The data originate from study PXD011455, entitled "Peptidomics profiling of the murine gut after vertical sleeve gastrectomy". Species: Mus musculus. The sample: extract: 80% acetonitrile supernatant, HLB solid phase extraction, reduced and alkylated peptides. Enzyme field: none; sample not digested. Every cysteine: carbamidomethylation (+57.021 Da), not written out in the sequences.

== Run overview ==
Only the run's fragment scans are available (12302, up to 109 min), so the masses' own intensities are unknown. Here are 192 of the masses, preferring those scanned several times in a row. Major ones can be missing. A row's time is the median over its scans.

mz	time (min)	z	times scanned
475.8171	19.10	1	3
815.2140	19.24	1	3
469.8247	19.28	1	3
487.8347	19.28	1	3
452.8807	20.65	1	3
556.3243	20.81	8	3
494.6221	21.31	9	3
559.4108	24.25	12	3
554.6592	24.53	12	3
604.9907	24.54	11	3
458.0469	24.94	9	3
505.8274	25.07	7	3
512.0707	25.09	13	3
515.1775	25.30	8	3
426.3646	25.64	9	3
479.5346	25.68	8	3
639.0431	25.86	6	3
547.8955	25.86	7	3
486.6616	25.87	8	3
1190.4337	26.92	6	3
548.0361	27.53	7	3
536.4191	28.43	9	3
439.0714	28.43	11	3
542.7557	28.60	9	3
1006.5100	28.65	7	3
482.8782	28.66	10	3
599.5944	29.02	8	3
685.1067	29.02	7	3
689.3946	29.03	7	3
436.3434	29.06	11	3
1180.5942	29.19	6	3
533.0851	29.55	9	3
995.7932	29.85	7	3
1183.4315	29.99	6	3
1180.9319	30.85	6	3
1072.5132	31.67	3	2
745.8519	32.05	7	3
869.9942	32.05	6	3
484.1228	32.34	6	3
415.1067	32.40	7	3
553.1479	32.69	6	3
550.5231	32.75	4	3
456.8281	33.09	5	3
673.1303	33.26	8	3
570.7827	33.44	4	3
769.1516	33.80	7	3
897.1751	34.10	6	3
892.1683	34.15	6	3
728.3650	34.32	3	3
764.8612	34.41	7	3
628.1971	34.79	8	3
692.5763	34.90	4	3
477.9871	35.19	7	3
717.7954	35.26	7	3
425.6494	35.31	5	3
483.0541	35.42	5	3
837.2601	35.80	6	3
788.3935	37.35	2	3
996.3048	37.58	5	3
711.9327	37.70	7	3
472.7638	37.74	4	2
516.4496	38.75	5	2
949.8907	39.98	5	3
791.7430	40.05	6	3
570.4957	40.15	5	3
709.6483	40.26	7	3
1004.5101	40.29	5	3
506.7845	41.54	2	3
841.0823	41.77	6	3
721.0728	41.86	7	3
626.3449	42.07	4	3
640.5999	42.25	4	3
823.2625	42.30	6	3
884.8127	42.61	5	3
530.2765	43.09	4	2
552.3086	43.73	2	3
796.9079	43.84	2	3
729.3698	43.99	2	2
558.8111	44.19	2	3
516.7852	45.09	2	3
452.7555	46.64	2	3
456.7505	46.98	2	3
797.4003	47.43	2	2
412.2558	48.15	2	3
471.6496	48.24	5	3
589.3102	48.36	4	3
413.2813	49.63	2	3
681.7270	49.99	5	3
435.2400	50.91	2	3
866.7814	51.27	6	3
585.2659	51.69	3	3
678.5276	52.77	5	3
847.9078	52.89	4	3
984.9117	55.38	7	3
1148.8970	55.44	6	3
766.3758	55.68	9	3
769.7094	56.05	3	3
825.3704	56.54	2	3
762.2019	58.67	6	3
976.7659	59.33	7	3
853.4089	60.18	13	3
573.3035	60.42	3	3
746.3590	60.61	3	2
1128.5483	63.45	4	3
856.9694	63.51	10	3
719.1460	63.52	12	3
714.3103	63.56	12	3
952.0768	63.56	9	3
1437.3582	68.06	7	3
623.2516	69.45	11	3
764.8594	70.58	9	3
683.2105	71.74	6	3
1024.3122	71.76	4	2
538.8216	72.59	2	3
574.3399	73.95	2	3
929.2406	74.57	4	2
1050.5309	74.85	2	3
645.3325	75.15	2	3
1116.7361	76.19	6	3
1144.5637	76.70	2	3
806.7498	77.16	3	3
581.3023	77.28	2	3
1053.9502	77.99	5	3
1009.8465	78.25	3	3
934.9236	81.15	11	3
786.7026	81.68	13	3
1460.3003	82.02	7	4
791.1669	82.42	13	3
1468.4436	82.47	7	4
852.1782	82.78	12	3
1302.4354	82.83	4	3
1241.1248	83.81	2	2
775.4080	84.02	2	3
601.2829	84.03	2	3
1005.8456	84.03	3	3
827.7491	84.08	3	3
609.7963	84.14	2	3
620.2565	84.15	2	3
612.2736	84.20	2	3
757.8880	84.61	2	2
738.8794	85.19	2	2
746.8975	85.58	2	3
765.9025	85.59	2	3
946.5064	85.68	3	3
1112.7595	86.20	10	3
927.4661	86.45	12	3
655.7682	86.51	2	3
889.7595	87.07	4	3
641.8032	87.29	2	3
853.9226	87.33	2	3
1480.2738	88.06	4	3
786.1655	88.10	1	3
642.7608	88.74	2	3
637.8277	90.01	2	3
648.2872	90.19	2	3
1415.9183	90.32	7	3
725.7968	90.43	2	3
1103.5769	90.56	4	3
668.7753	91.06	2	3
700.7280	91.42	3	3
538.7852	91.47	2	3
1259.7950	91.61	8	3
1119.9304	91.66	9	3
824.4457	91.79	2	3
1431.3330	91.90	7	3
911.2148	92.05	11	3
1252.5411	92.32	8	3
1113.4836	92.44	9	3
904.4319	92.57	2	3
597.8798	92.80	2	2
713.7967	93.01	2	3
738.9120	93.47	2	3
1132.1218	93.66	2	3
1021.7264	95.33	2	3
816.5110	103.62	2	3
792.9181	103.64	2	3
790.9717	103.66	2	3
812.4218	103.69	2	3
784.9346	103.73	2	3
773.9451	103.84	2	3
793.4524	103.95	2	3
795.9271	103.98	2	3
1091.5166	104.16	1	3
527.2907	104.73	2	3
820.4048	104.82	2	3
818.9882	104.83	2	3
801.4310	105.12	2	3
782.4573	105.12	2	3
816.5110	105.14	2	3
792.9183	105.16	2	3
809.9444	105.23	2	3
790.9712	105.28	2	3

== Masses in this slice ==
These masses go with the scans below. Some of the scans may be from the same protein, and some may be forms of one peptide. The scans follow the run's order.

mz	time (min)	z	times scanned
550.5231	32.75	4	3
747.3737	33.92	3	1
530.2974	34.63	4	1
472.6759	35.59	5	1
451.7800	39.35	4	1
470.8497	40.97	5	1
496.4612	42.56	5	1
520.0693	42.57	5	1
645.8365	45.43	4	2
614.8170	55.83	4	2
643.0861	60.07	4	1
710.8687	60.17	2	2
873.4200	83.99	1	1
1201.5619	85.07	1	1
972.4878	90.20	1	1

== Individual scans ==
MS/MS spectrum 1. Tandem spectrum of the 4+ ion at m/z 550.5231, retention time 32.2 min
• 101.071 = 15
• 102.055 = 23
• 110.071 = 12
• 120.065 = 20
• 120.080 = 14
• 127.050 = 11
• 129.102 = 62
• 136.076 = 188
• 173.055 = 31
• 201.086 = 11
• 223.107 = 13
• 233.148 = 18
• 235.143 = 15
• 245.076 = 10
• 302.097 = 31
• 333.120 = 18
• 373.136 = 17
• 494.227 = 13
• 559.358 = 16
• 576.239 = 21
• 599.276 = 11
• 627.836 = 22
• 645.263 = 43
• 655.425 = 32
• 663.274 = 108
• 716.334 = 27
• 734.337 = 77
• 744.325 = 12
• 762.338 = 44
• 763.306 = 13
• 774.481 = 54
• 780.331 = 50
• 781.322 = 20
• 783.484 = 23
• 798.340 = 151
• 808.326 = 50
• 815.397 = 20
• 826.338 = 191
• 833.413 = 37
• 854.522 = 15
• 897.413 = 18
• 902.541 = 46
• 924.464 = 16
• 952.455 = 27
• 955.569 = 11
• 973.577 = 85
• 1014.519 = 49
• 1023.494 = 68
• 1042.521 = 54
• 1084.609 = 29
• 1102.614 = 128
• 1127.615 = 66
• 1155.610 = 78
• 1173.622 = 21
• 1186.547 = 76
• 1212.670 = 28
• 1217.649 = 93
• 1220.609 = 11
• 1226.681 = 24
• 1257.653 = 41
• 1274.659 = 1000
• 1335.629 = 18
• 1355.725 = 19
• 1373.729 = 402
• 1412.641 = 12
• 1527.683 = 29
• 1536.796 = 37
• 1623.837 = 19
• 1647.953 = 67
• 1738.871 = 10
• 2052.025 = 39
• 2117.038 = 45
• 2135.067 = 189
Interpretation: M[+15.9949]GQKDSYVGDEAQSKRGILT (0.99)
From: Actin, cytoplasmic 1 (Actb, P60710) (or a close relative)
Identified fragments: 101.071 = Q immonium, 102.055 = y1-H2O, 120.065 = y1, 136.076 = Y immonium, 173.055 = int(GD), 201.086 = int(EA), 233.148 = y2, 245.076 = int(DE), 302.097 = int(GDE), 333.120 = b3, 373.136 = int(GDEA), 494.227 = int(KDSY), 559.358 = y5, 576.239 = b5, 599.276 = b6-CH4SO, 645.263 = b6-H2O, 663.274 = b6, 762.338 = b7-CH4SO, 774.481 = y7, 798.340 = a7, 808.326 = b7-H2O, 826.338 = b7, 902.541 = y8, 955.569 = y9-H2O, 973.577 = y9, 1084.609 = y10-H2O, 1102.614 = y10, 1217.649 = y11, 1257.653 = y12-NH3, 1274.659 = y12, 1355.725 = y13-H2O, 1373.729 = y13, 1536.796 = y14, 1623.837 = y15, 1738.871 = y16, 2052.025 = y19
Probably co-isolated: EERLTWHAYPEDAENKEKESAKS, charge 5, m/z 550.26; its peaks: 815.397 = b6, 952.455 = b7, 1023.494 = b8, 1220.609 = y11, 1335.629 = y12, 1527.683 = b12

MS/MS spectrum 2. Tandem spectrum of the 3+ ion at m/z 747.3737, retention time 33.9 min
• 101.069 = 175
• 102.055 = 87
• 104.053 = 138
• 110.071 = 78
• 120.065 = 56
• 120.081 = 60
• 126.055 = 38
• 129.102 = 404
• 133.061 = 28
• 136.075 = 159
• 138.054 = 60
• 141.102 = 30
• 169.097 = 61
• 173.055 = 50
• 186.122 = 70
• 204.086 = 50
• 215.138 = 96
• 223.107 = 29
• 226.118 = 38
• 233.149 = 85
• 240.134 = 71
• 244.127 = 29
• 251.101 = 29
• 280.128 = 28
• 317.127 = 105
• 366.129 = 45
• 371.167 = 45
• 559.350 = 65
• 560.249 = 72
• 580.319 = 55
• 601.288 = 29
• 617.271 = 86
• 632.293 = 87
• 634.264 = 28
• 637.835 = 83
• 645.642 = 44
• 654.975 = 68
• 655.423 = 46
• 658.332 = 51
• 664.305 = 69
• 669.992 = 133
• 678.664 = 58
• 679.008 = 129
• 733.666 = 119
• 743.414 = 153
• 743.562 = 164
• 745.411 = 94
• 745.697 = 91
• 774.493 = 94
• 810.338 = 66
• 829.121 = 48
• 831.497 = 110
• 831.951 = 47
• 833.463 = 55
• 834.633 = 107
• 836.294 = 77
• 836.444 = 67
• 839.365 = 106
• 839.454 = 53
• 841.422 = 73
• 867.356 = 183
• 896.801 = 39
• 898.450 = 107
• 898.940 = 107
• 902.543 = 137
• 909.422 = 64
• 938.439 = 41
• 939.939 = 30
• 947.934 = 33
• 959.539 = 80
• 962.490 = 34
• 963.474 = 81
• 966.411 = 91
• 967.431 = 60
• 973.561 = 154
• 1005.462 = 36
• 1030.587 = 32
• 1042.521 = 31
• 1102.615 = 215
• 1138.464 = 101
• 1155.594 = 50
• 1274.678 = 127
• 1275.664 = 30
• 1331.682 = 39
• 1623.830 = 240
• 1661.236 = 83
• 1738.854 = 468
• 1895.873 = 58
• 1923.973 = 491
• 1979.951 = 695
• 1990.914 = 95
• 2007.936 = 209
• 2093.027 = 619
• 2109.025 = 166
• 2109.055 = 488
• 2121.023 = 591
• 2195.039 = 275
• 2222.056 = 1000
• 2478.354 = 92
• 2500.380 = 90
Relative to scan 1, the neutral mass is about 41.04 Da heavier. Recurring here: scan 1's y5, y7, y8, y9, y10, y12, y15 and y16. Moved by the same mass: that scan's b5 to 617.271 (b6 here), b7 to 867.356 (b8 here).
Interpretation: GMGQKDSYVGDEAQSKRGILT (0.95)
From: Actin, cytoplasmic 1 (Actb, P60710) (or a close relative)
Identified fragments: 101.069 = Q immonium, 102.055 = y1-H2O, 104.053 = M immonium, 120.065 = y1, 136.075 = Y immonium, 215.138 = y2-H2O, 233.149 = y2, 317.127 = int(MGQ), 366.129 = int(DSY), 559.350 = y5, 617.271 = b6, 634.264 = b12++, 637.835 = y12++, 774.493 = y7, 839.365 = a8, 867.356 = b8, 902.543 = y8, 947.934 = b18++, 973.561 = y9, 1005.462 = b10-H2O, 1102.615 = y10, 1138.464 = b11, 1274.678 = y12, 1623.830 = y15, 1738.854 = y16, 1979.951 = a19, 1990.914 = b19-NH3, 2007.936 = b19, 2093.027 = a20, 2121.023 = b20

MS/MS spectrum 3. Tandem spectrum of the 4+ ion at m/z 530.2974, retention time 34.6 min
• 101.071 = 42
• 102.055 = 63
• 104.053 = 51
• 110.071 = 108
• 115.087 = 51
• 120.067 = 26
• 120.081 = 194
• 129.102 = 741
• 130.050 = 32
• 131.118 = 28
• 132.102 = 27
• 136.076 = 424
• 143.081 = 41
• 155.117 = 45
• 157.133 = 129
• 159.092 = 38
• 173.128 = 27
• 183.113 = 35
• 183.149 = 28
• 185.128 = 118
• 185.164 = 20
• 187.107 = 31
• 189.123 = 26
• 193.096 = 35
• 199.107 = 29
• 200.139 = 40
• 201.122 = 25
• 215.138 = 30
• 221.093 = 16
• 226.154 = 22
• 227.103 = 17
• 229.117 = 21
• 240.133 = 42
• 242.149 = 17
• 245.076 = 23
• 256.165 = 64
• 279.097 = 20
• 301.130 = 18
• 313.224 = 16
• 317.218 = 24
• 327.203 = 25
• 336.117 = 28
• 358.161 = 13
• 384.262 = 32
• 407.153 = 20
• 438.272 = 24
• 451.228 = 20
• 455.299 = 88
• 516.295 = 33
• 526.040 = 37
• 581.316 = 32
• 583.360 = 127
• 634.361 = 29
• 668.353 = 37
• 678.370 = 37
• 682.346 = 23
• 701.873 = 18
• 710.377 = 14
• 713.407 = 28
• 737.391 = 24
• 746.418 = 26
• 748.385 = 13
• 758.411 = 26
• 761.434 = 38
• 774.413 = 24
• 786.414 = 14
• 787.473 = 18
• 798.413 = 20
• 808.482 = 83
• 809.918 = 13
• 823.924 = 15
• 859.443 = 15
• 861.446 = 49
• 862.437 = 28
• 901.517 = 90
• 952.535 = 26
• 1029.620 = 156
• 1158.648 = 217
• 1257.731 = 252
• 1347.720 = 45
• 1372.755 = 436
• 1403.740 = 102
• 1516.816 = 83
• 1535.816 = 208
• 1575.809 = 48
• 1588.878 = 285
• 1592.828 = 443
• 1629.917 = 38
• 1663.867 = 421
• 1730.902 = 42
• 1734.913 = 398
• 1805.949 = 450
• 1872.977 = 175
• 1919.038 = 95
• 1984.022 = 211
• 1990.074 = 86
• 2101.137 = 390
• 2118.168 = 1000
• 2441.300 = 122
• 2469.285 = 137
Interpretation: KALAAAGYDVEKNNSRIKLG (0.99)
From: Histone H1.4 (H1-4, P43274) (or a close relative)
Identified fragments: 102.055 = E immonium, 115.087 = int(AA-CO), 136.076 = Y immonium, 143.081 = int(AA), 157.133 = int(AL-CO), 183.113 = b2-NH3, 185.128 = int(AL), 189.123 = y2, 193.096 = int(GY-CO), 200.139 = b2, 201.122 = int(VE-CO), 221.093 = int(GY), 229.117 = int(VE), 256.165 = int(ALA), 279.097 = int(YD), 313.224 = b3, 317.218 = y3, 327.203 = int(ALAA), 336.117 = int(GYD), 384.262 = b4, 407.153 = int(AGYD), 438.272 = b5-NH3, 455.299 = b5, 526.040 = p-NH3++++, 583.360 = b7, 678.370 = y12-NH3++, 746.418 = b8, 787.473 = y7, 823.924 = y15-NH3++, 859.443 = y16-NH3++, 861.446 = b9, 901.517 = y8, 1029.620 = y9, 1158.648 = y10, 1257.731 = y11, 1372.755 = y12, 1535.816 = y13, 1575.809 = y14-NH3, 1592.828 = y14, 1663.867 = y15, 1734.913 = y16, 1805.949 = y17, 1919.038 = y18, 1990.074 = y19, 2118.168 = p

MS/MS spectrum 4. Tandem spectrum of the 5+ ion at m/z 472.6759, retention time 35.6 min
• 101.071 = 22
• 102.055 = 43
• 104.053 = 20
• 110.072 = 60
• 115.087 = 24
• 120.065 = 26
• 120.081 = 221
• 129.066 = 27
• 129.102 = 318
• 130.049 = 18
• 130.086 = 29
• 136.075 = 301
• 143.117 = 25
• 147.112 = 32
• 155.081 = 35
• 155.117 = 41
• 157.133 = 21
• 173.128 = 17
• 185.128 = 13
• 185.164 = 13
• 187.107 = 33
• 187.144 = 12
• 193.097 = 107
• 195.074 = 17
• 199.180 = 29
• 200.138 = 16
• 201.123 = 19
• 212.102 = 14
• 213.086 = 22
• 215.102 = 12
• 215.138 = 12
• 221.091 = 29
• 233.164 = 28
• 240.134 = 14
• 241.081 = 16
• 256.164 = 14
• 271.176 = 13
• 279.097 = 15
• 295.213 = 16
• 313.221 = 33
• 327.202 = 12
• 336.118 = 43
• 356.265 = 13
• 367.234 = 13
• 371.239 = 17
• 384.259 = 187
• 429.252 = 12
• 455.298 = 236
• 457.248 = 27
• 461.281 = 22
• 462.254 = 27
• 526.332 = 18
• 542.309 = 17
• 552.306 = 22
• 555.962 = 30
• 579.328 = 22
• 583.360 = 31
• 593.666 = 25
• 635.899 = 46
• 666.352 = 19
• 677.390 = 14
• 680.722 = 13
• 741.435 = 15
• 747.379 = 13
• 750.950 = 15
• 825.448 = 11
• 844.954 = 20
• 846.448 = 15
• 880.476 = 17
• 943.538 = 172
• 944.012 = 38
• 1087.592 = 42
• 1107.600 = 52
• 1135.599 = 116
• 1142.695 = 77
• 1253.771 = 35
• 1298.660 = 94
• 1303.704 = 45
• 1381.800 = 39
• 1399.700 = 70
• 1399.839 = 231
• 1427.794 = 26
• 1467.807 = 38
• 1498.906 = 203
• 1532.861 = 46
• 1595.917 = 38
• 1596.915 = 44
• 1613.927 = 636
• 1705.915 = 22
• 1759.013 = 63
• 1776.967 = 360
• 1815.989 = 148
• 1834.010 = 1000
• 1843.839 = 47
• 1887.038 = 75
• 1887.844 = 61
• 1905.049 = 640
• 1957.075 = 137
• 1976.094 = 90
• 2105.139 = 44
Compared with scan 3, the neutral mass is about 241.18 Da heavier. Recurring here: scan 3's b2, b3, b4, b5 and b7. Moved by the same mass: that scan's y8 to 1142.695 (y10 here), y10 to 1399.839 (y12 here), y11 to 1498.906 (y13 here), y12 to 1613.927 (y14 here), y13 to 1776.967 (y15 here).
Interpretation: KALAAAGYDVEKNNSRIKLGLK (0.99)
From: Histone H1.4 (H1-4, P43274) (or a close relative)
Identified fragments: 101.071 = int(AG-CO), 102.055 = E immonium, 129.066 = int(AG), 129.102 = y1-H2O, 130.086 = y1-NH3, 136.075 = Y immonium, 147.112 = y1, 157.133 = int(AL-CO), 185.128 = int(AL), 187.107 = int(DV-CO), 193.097 = int(GY-CO), 200.138 = b2, 215.102 = int(DV), 221.091 = int(GY), 256.164 = int(ALA), 279.097 = int(YD), 295.213 = b3-H2O, 313.221 = b3, 327.202 = int(ALAA), 336.118 = int(GYD), 356.265 = a4, 367.234 = b4-NH3, 384.259 = b4, 455.298 = b5, 526.332 = b6, 583.360 = b7, 635.899 = y11++, 666.352 = b13++, 741.435 = y13-NH3++, 880.476 = y15-NH3++, 944.012 = y17-H2O++, 1107.600 = y21-NH3++, 1142.695 = y10, 1253.771 = y11-NH3, 1399.839 = y12, 1498.906 = y13, 1595.917 = y14-H2O, 1596.915 = y14-NH3, 1613.927 = y14, 1776.967 = y15, 1815.989 = y16-H2O, 1834.010 = y16, 1887.038 = y17-H2O, 1905.049 = y17, 1976.094 = y18

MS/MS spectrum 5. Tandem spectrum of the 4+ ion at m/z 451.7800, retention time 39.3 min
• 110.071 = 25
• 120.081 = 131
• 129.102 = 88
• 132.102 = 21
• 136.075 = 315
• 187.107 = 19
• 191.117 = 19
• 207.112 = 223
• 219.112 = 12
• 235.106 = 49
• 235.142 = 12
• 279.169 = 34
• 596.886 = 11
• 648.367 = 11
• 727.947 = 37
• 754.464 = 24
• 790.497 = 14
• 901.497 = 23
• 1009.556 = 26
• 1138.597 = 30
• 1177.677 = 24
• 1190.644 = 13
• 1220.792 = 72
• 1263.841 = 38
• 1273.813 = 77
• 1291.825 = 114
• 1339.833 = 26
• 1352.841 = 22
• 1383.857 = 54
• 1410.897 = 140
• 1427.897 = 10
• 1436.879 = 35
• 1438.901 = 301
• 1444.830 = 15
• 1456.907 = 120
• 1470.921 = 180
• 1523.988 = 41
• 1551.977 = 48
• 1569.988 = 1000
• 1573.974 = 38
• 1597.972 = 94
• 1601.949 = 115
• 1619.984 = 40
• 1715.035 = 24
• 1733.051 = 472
Interpretation: AYVARLSARPKIKAFL (0.90)
From: Glutathione S-transferase P 1 (Gstp1, P19157) (or a close relative)
Identified fragments: 120.081 = F immonium, 132.102 = y1, 136.075 = Y immonium, 191.117 = int(AF-CO), 207.112 = a2, 219.112 = int(AF), 235.106 = b2, 279.169 = y2, 727.947 = b13++, 754.464 = b14-H2O++, 1436.879 = b13-H2O, 1470.921 = y13, 1551.977 = y14-H2O, 1569.988 = y14, 1715.035 = y15-H2O, 1733.051 = y15

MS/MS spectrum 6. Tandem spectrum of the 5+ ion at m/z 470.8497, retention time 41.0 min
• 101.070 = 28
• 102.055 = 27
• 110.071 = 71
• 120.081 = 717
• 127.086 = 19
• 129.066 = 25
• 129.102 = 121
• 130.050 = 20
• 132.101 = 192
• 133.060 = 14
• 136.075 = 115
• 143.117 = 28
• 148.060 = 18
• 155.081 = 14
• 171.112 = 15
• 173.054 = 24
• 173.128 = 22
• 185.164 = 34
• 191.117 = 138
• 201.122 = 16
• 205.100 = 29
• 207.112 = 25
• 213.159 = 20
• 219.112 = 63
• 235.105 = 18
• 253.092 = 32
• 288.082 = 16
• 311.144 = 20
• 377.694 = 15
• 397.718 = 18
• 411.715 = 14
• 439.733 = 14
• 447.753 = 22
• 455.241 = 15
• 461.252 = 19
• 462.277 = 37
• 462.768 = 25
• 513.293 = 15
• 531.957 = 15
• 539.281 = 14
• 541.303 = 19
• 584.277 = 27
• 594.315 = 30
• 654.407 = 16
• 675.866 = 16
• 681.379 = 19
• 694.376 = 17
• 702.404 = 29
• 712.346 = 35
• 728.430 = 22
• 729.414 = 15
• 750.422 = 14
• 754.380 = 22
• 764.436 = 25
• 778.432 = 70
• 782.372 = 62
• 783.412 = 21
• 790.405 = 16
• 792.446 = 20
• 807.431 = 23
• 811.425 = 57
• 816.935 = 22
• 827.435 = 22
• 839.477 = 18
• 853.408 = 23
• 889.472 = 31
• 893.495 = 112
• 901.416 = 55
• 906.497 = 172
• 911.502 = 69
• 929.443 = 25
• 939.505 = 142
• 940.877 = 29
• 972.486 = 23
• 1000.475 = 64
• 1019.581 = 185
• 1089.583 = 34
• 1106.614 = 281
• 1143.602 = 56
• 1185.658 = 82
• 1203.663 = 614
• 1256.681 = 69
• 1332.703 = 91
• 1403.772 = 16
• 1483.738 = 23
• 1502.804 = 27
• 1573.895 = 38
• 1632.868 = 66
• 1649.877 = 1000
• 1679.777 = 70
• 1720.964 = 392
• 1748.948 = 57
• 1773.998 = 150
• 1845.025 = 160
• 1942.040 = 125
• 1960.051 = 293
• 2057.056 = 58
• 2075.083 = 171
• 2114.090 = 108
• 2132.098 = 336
Interpretation: FAGDDAPRAVFPSIVGRPRHQG (0.99)
From: Actin, cytoplasmic 1 (Actb, P60710) (or a close relative)
Identified fragments: 101.070 = Q immonium, 110.071 = H immonium, 120.081 = F immonium, 129.066 = int(AG), 143.117 = int(AV-CO), 171.112 = int(AV), 173.054 = int(GD), 173.128 = int(SI-CO), 185.164 = int(IV-CO), 191.117 = a2, 201.122 = int(SI), 213.159 = int(IV), 219.112 = b2, 288.082 = int(GDD), 594.315 = y5, 675.866 = y12++, 790.405 = y7-NH3, 807.431 = y7, 889.472 = y8-NH3, 901.416 = b9, 906.497 = y8, 972.486 = a10, 1000.475 = b10, 1019.581 = y9, 1089.583 = y10-NH3, 1106.614 = y10, 1185.658 = y11-H2O, 1203.663 = y11, 1773.998 = y16, 1845.025 = y17, 1942.040 = y18-H2O, 1960.051 = y18, 2057.056 = y19-H2O, 2075.083 = y19, 2114.090 = y20-H2O, 2132.098 = y20

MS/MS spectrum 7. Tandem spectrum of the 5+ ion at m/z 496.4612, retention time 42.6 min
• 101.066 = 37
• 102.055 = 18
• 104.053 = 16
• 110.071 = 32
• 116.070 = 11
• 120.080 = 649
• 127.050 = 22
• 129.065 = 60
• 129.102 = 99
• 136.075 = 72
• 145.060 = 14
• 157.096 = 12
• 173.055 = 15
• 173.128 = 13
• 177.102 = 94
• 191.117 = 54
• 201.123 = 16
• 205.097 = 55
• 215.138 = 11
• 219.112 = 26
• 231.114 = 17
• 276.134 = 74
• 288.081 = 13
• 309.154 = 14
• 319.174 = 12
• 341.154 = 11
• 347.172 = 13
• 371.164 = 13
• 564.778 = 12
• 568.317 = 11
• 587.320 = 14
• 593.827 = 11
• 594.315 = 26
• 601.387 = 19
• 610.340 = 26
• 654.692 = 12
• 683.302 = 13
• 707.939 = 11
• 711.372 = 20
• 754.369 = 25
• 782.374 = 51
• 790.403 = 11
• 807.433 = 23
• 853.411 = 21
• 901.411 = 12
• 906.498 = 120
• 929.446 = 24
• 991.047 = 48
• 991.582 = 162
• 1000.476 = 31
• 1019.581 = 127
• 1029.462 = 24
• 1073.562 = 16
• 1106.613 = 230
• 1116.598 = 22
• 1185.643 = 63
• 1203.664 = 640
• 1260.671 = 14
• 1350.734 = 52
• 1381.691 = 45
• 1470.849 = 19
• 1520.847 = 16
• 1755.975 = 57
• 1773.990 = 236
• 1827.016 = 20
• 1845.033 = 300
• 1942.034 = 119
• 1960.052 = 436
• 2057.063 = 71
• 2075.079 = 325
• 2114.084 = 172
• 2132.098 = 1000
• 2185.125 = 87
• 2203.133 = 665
Relative to scan 6, this peptide measures about 128.06 Da heavier. Recurring here: that scan's y9, y10, y11, y16, y17, y18, y19 and y20. Shifted by that mass: scan 6's b2 to 347.172 (b4 here), b9 to 1029.462 (b11 here).
Interpretation: AGFAGDDAPRAVFPSIVGRPRHQG (0.99)
From: Actin, cytoplasmic 1 (Actb, P60710) (or a close relative)
Identified fragments: 110.071 = H immonium, 120.080 = F immonium, 129.065 = b2, 129.102 = int(VG-CO), 145.060 = int(GD-CO), 157.096 = int(VG), 173.055 = int(GD), 173.128 = int(SI-CO), 177.102 = int(GF-CO), 191.117 = int(FA-CO), 201.123 = int(SI), 205.097 = int(GF), 219.112 = int(FA), 276.134 = b3, 288.081 = int(GDD), 319.174 = a4, 341.154 = y3, 347.172 = b4, 564.778 = b12++, 593.827 = y11-NH3++, 711.372 = y20+++, 790.403 = y7-NH3, 807.433 = y7, 906.498 = y8, 1019.581 = y9, 1029.462 = b11, 1106.613 = y10, 1185.643 = y11-H2O, 1203.664 = y11, 1350.734 = y12, 1520.847 = y14, 1755.975 = y16-H2O, 1773.990 = y16, 1827.016 = y17-H2O, 1845.033 = y17, 1942.034 = y18-H2O, 1960.052 = y18, 2057.063 = y19-H2O, 2075.079 = y19, 2114.084 = y20-H2O, 2132.098 = y20, 2185.125 = y21-H2O, 2203.133 = y21

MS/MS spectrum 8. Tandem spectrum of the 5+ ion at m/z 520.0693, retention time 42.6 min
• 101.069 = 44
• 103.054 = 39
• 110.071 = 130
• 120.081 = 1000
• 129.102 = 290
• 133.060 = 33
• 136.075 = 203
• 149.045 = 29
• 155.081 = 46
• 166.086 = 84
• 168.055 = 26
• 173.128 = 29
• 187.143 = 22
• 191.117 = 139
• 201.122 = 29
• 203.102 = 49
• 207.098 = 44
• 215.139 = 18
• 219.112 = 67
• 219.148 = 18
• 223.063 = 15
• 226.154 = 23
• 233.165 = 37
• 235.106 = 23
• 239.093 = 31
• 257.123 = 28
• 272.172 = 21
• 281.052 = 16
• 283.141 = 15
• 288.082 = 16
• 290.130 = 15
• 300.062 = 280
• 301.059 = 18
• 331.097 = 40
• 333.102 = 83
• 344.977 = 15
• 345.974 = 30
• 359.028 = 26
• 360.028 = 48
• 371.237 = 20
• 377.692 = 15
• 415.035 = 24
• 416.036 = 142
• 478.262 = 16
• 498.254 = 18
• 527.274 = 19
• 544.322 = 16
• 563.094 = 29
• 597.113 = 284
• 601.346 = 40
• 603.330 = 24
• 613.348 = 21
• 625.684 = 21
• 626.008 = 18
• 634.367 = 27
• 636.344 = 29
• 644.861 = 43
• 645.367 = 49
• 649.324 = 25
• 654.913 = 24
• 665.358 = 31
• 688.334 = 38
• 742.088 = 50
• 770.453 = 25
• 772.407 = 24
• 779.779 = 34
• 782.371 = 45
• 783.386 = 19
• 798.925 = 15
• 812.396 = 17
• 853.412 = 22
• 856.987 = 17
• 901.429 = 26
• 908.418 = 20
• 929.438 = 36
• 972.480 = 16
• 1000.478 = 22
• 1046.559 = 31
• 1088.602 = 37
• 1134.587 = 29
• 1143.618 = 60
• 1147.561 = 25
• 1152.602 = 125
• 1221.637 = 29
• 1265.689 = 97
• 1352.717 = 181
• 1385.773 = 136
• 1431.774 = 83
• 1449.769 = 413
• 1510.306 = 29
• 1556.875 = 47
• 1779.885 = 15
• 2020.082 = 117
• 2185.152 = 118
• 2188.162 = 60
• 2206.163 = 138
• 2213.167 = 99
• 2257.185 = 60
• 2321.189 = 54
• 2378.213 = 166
Relative to scan 6, the neutral mass is about 246.10 Da heavier. Recurring here: scan 6's b2, b9 and b10. Shifted by that mass, divided by the ion's charge: that scan's y8 to 1152.602 (y10 here), y9 to 1265.689 (y11 here), y10 to 1352.717 (y12 here), y11 to 1449.769 (y13 here), y12++ to 798.925 (y14++ here).
Interpretation: FAGDDAPRAVFPSIVGRPRHQGVM[+15.9949] (0.80); or FAGDDAPRAVFPSIVGRPRH[+15.9949]QGVM (0.05)
Too few site-determining ions to place the modification firmly.
From: Actin, cytoplasmic 1 (Actb, P60710) (or a close relative)
Identified fragments, taking the likeliest candidate: 110.071 = H immonium, 120.081 = F immonium, 191.117 = a2, 201.122 = y2-CH4SO, 219.112 = b2, 288.082 = int(GDD), 527.274 = y9++, 772.407 = b15++, 798.925 = y14++, 901.429 = b9, 1000.478 = b10, 1088.602 = y10-CH4SO, 1147.561 = b11, 1152.602 = y10, 1265.689 = y11, 1352.717 = y12, 1385.773 = y13-CH4SO, 1431.774 = y13-H2O, 1449.769 = y13, 2020.082 = y18, 2188.162 = y20-H2O, 2206.163 = y20, 2257.185 = b21-H2O, 2321.189 = y21, 2378.213 = y22

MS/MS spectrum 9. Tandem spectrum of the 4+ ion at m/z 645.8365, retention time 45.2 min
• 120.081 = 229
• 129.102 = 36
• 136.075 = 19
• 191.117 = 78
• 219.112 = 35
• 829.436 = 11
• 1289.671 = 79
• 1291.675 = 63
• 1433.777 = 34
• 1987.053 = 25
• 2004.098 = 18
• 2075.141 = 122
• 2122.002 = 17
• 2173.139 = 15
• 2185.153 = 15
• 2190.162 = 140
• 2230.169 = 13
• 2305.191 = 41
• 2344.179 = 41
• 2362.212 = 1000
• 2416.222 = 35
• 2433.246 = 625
Relative to scan 6, the neutral mass is about 230.10 Da heavier. Recurring here: that scan's b2. Shifted by that mass: that scan's y11 to 1433.777 (y13 here), y16 to 2004.098 (y18 here), y17 to 2075.141 (y19 here), y18 to 2190.162 (y20 here), y19 to 2305.191 (y21 here).
Interpretation: FAGDDAPRAVFPSIVGRPRHQGVM (0.90)
From: Actin, cytoplasmic 1 (Actb, P60710) (or a close relative)
Identified fragments: 120.081 = F immonium, 191.117 = a2, 219.112 = b2, 1433.777 = y13, 2004.098 = y18, 2075.141 = y19, 2173.139 = y20-NH3, 2190.162 = y20, 2305.191 = y21, 2362.212 = y22, 2416.222 = y23-NH3, 2433.246 = y23

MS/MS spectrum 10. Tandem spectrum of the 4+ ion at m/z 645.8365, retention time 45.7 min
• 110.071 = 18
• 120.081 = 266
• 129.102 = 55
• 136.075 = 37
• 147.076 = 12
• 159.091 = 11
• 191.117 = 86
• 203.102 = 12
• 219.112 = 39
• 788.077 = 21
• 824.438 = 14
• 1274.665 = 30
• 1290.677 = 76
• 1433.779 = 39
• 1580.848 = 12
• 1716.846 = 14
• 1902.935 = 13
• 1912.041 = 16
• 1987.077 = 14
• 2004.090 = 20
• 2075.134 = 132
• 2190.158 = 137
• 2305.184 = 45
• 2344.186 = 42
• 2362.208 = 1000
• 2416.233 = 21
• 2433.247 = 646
Same precursor as scan 9. Recurring here: scan 9's b2, y13, y18, y19, y20, y21, y22 and y23.
Interpretation: FAGDDAPRAVFPSIVGRPRHQGVM (0.90)
From: Actin, cytoplasmic 1 (Actb, P60710) (or a close relative)
Identified fragments: 110.071 = H immonium, 120.081 = F immonium, 191.117 = a2, 219.112 = b2, 788.077 = y22+++, 1433.779 = y13, 1580.848 = y14, 1987.077 = y18-NH3, 2004.090 = y18, 2075.134 = y19, 2190.158 = y20, 2305.184 = y21, 2344.186 = y22-H2O, 2362.208 = y22, 2416.233 = y23-NH3, 2433.247 = y23

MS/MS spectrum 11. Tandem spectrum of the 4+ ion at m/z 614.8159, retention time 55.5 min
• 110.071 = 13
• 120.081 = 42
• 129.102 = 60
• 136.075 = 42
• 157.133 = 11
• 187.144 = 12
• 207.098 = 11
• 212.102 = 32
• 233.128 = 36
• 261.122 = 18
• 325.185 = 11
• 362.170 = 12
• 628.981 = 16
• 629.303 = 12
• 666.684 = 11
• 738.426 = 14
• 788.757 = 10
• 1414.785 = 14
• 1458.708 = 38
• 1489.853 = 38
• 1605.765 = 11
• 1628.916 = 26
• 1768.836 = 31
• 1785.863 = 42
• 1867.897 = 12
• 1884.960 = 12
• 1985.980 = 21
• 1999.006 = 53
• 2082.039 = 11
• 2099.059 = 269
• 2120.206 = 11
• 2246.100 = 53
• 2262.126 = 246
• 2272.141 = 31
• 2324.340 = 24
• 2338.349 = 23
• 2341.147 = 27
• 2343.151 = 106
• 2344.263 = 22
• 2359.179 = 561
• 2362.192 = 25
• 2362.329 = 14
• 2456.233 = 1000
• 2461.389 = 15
Interpretation: PPYTIVYFPVRGRCEAMRML (0.90)
From: Glutathione S-transferase P 1 (Gstp1, P19157)
Identified fragments: 120.081 = F immonium, 136.075 = Y immonium, 233.128 = int(PY-CO), 261.122 = int(PY), 362.170 = int(PYT), 628.981 = y15+++, 666.684 = y16+++, 1458.708 = y12-NH3, 1605.765 = y13-NH3, 1768.836 = y14-NH3, 1785.863 = y14, 1867.897 = y15-NH3, 1884.960 = y15, 2082.039 = y17-NH3, 2099.059 = y17, 2262.126 = y18, 2341.147 = y19-H2O, 2359.179 = y19, 2456.233 = p

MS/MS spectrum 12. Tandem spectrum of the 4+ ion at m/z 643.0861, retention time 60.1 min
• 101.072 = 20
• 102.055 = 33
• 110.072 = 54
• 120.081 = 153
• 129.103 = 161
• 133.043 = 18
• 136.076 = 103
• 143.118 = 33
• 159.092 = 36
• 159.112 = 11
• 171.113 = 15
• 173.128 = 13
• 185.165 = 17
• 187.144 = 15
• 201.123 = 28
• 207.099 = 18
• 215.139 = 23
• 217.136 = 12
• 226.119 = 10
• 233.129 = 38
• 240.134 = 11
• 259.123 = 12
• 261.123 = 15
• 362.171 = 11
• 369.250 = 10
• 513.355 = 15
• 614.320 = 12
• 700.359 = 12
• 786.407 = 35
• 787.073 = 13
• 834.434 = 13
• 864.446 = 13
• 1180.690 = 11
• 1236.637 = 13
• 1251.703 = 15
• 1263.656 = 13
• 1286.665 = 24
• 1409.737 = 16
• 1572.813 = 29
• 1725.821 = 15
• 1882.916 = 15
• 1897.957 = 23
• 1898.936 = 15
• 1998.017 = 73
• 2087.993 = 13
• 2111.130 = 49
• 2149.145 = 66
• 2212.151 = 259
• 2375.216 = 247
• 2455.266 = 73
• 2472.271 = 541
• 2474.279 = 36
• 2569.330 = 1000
Relative to scan 11, the neutral mass is about 113.08 Da heavier. Shifted by that mass: scan 11's y14 to 1898.936 (y15 here), y15 to 1998.017 (y16 here), y17 to 2212.151 (y18 here), y18 to 2375.216 (y19 here), y19 to 2472.271 (y20 here).
Interpretation: PPYTIVYFPVRGRCEAMRMLL (0.90)
From: Glutathione S-transferase P 1 (Gstp1, P19157)
Identified fragments: 102.055 = E immonium, 120.081 = F immonium, 133.043 = C(cam) immonium, 136.076 = Y immonium, 187.144 = int(TI-CO), 215.139 = int(TI), 233.129 = int(PY-CO), 261.123 = int(PY), 362.171 = int(PYT), 786.407 = y13-NH3++, 834.434 = b7, 1236.637 = y20++, 1898.936 = y15, 1998.017 = y16, 2212.151 = y18, 2375.216 = y19, 2472.271 = y20, 2569.330 = p

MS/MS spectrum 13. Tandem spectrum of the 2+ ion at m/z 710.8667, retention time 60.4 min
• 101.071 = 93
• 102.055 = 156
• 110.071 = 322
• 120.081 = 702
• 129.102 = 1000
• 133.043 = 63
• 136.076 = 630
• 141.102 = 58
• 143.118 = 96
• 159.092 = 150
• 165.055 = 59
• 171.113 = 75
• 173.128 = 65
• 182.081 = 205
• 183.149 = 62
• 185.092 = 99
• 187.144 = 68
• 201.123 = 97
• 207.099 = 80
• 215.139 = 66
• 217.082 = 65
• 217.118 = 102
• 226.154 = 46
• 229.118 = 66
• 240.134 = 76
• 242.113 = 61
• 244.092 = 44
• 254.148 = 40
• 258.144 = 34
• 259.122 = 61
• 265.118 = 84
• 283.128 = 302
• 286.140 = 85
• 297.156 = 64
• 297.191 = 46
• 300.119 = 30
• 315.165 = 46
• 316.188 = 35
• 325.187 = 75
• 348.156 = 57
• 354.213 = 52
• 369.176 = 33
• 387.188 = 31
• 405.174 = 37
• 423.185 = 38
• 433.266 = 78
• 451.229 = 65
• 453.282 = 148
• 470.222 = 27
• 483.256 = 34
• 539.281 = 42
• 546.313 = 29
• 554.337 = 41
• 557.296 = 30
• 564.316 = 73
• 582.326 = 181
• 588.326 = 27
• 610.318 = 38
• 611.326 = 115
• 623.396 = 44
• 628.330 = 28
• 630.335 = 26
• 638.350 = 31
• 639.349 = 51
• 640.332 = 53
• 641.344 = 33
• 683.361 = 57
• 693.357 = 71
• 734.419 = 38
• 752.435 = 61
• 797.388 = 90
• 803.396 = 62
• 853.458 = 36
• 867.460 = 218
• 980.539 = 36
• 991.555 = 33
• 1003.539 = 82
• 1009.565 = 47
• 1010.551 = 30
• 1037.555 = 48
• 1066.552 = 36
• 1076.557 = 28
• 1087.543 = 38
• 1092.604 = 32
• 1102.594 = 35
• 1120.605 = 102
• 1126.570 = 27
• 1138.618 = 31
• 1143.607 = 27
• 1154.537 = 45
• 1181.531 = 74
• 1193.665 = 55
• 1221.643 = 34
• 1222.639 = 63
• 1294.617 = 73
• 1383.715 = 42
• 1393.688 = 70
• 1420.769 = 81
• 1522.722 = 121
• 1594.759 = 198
Interpretation: [+42.0106]-SKGPAVGIDLGTTY (0.99)
From: Heat shock cognate 71 kDa protein (Hspa8, P63017)
Identified fragments: 102.055 = a1, 136.076 = Y immonium, 182.081 = y1, 240.134 = b2-H2O, 258.144 = b2, 265.118 = y2-H2O, 283.128 = y2, 286.140 = int(GID), 297.156 = b3-H2O, 315.165 = b3, 325.187 = int(GPAV), 354.213 = int(KGPA), 387.188 = int(DLGT), 423.185 = y4-H2O, 483.256 = b5, 564.316 = b6-H2O, 582.326 = b6, 611.326 = b13-H2O++, 639.349 = b7, 734.419 = b8-H2O, 752.435 = b8, 867.460 = b9, 980.539 = b10, 1009.565 = a11, 1037.555 = b11, 1120.605 = b12-H2O, 1138.618 = b12, 1221.643 = b13-H2O, 1222.639 = b13-NH3

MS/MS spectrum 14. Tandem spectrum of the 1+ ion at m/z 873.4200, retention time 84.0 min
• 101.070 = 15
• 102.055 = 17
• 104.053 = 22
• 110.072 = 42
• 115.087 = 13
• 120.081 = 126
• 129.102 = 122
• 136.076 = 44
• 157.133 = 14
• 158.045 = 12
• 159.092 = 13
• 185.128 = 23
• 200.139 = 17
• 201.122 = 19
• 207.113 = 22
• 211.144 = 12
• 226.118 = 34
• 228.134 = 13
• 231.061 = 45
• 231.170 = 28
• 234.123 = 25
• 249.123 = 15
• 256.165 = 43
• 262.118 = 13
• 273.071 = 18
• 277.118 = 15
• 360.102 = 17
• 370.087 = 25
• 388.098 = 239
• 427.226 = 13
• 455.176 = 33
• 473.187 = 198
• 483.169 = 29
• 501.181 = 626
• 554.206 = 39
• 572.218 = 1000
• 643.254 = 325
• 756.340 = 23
Interpretation: [+42.0106]-DDDIAALV (0.99)
From: Actin, cytoplasmic 1 (Actb, P60710)
Identified fragments: 157.133 = int(IA-CO), 158.045 = b1, 185.128 = int(IA), 231.061 = int(DD), 231.170 = y2, 256.165 = int(IAA), 273.071 = b2, 360.102 = a3, 388.098 = b3, 473.187 = a4, 483.169 = b4-H2O, 501.181 = b4, 554.206 = b5-H2O, 572.218 = b5, 643.254 = b6, 756.340 = b7

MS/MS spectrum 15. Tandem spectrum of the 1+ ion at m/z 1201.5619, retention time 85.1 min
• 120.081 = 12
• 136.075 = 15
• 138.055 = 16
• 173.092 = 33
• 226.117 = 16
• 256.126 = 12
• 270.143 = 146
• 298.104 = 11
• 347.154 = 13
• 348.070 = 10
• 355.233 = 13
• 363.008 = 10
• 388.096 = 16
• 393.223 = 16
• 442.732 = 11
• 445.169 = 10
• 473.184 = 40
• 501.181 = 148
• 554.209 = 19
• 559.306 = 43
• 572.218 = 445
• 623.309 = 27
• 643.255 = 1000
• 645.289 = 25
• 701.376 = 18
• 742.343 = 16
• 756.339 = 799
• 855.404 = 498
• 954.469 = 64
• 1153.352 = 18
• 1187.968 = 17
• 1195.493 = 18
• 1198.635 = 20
Against scan 14, this peptide measures about 328.14 Da heavier. The peaks in common include that scan's b3, b4, b5, b6 and b7. Moved by the same mass: that scan's y2 to 559.306 (y5 here).
Interpretation: [+42.0106]-DDDIAALVVDN (0.99)
From: Actin, cytoplasmic 1 (Actb, P60710)
Identified fragments: 347.154 = y3, 355.233 = int(AALV), 388.096 = b3, 473.184 = a4, 501.181 = b4, 554.209 = b5-H2O, 559.306 = y5, 572.218 = b5, 643.255 = b6, 701.376 = y7, 756.339 = b7, 855.404 = b8, 954.469 = b9

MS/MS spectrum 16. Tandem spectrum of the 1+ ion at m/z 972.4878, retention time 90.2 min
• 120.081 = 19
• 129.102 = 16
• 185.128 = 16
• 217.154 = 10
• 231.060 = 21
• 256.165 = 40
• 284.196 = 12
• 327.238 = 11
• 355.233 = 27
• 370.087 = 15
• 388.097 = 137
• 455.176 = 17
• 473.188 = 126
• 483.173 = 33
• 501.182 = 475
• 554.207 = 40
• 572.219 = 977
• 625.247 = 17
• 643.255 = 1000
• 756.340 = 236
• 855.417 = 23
Against scan 14, the neutral mass is about 99.07 Da heavier. Shared peaks include scan 14's b3, b4, b5, b6 and b7.
Interpretation: [+42.0106]-DDDIAALVV (0.99)
From: Actin, cytoplasmic 1 (Actb, P60710)
Identified fragments: 185.128 = int(IA), 217.154 = y2, 231.060 = int(DD), 256.165 = int(IAA), 284.196 = int(ALV), 355.233 = int(AALV), 388.097 = b3, 473.188 = a4, 483.173 = b4-H2O, 501.182 = b4, 554.207 = b5-H2O, 572.219 = b5, 625.247 = b6-H2O, 643.255 = b6, 756.340 = b7, 855.417 = b8

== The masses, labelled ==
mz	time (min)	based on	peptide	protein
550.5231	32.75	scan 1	M[+15.9949]GQKDSYVGDEAQSKRGILT	Actb (or a close relative)
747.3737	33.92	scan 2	GMGQKDSYVGDEAQSKRGILT	Actb (or a close relative)
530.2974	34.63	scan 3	KALAAAGYDVEKNNSRIKLG	H1-4 (or a close relative)
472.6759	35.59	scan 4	KALAAAGYDVEKNNSRIKLGLK	H1-4 (or a close relative)
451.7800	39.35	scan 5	AYVARLSARPKIKAFL	Gstp1 (or a close relative)
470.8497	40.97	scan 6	FAGDDAPRAVFPSIVGRPRHQG	Actb (or a close relative)
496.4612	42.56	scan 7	AGFAGDDAPRAVFPSIVGRPRHQG	Actb (or a close relative)
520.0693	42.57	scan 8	FAGDDAPRAVFPSIVGRPRHQGVM[+15.9949] (site uncertain)	Actb (or a close relative)
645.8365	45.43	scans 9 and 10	FAGDDAPRAVFPSIVGRPRHQGVM	Actb (or a close relative)
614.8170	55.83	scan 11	PPYTIVYFPVRGRCEAMRML	Gstp1
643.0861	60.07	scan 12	PPYTIVYFPVRGRCEAMRMLL	Gstp1
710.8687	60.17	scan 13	[+42.0106]-SKGPAVGIDLGTTY	Hspa8
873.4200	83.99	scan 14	[+42.0106]-DDDIAALV	Actb
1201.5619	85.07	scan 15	[+42.0106]-DDDIAALVVDN	Actb
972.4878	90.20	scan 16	[+42.0106]-DDDIAALVV	Actb

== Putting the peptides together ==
- Scans 1, 2, 6, 7, 8, 9, 10, 14, 15 and 16: 8 peptides of Actin, cytoplasmic 1 (Actb, P60710). These scans cover residues 2-12, 19-44 and 46-66 of its 375 residues. 5 of the peptides could also come from a close relative.
- Scans 3 and 4: 2 peptides of Histone H1.4 (H1-4, P43274). These scans cover residues 64-85 of its 219 residues. Each could also come from a close relative.
- Scans 5, 11 and 12: 3 peptides of Glutathione S-transferase P 1 (Gstp1, P19157). These scans cover residues 2-22 and 179-194 of its 210 residues. 1 of the peptides could also come from a close relative.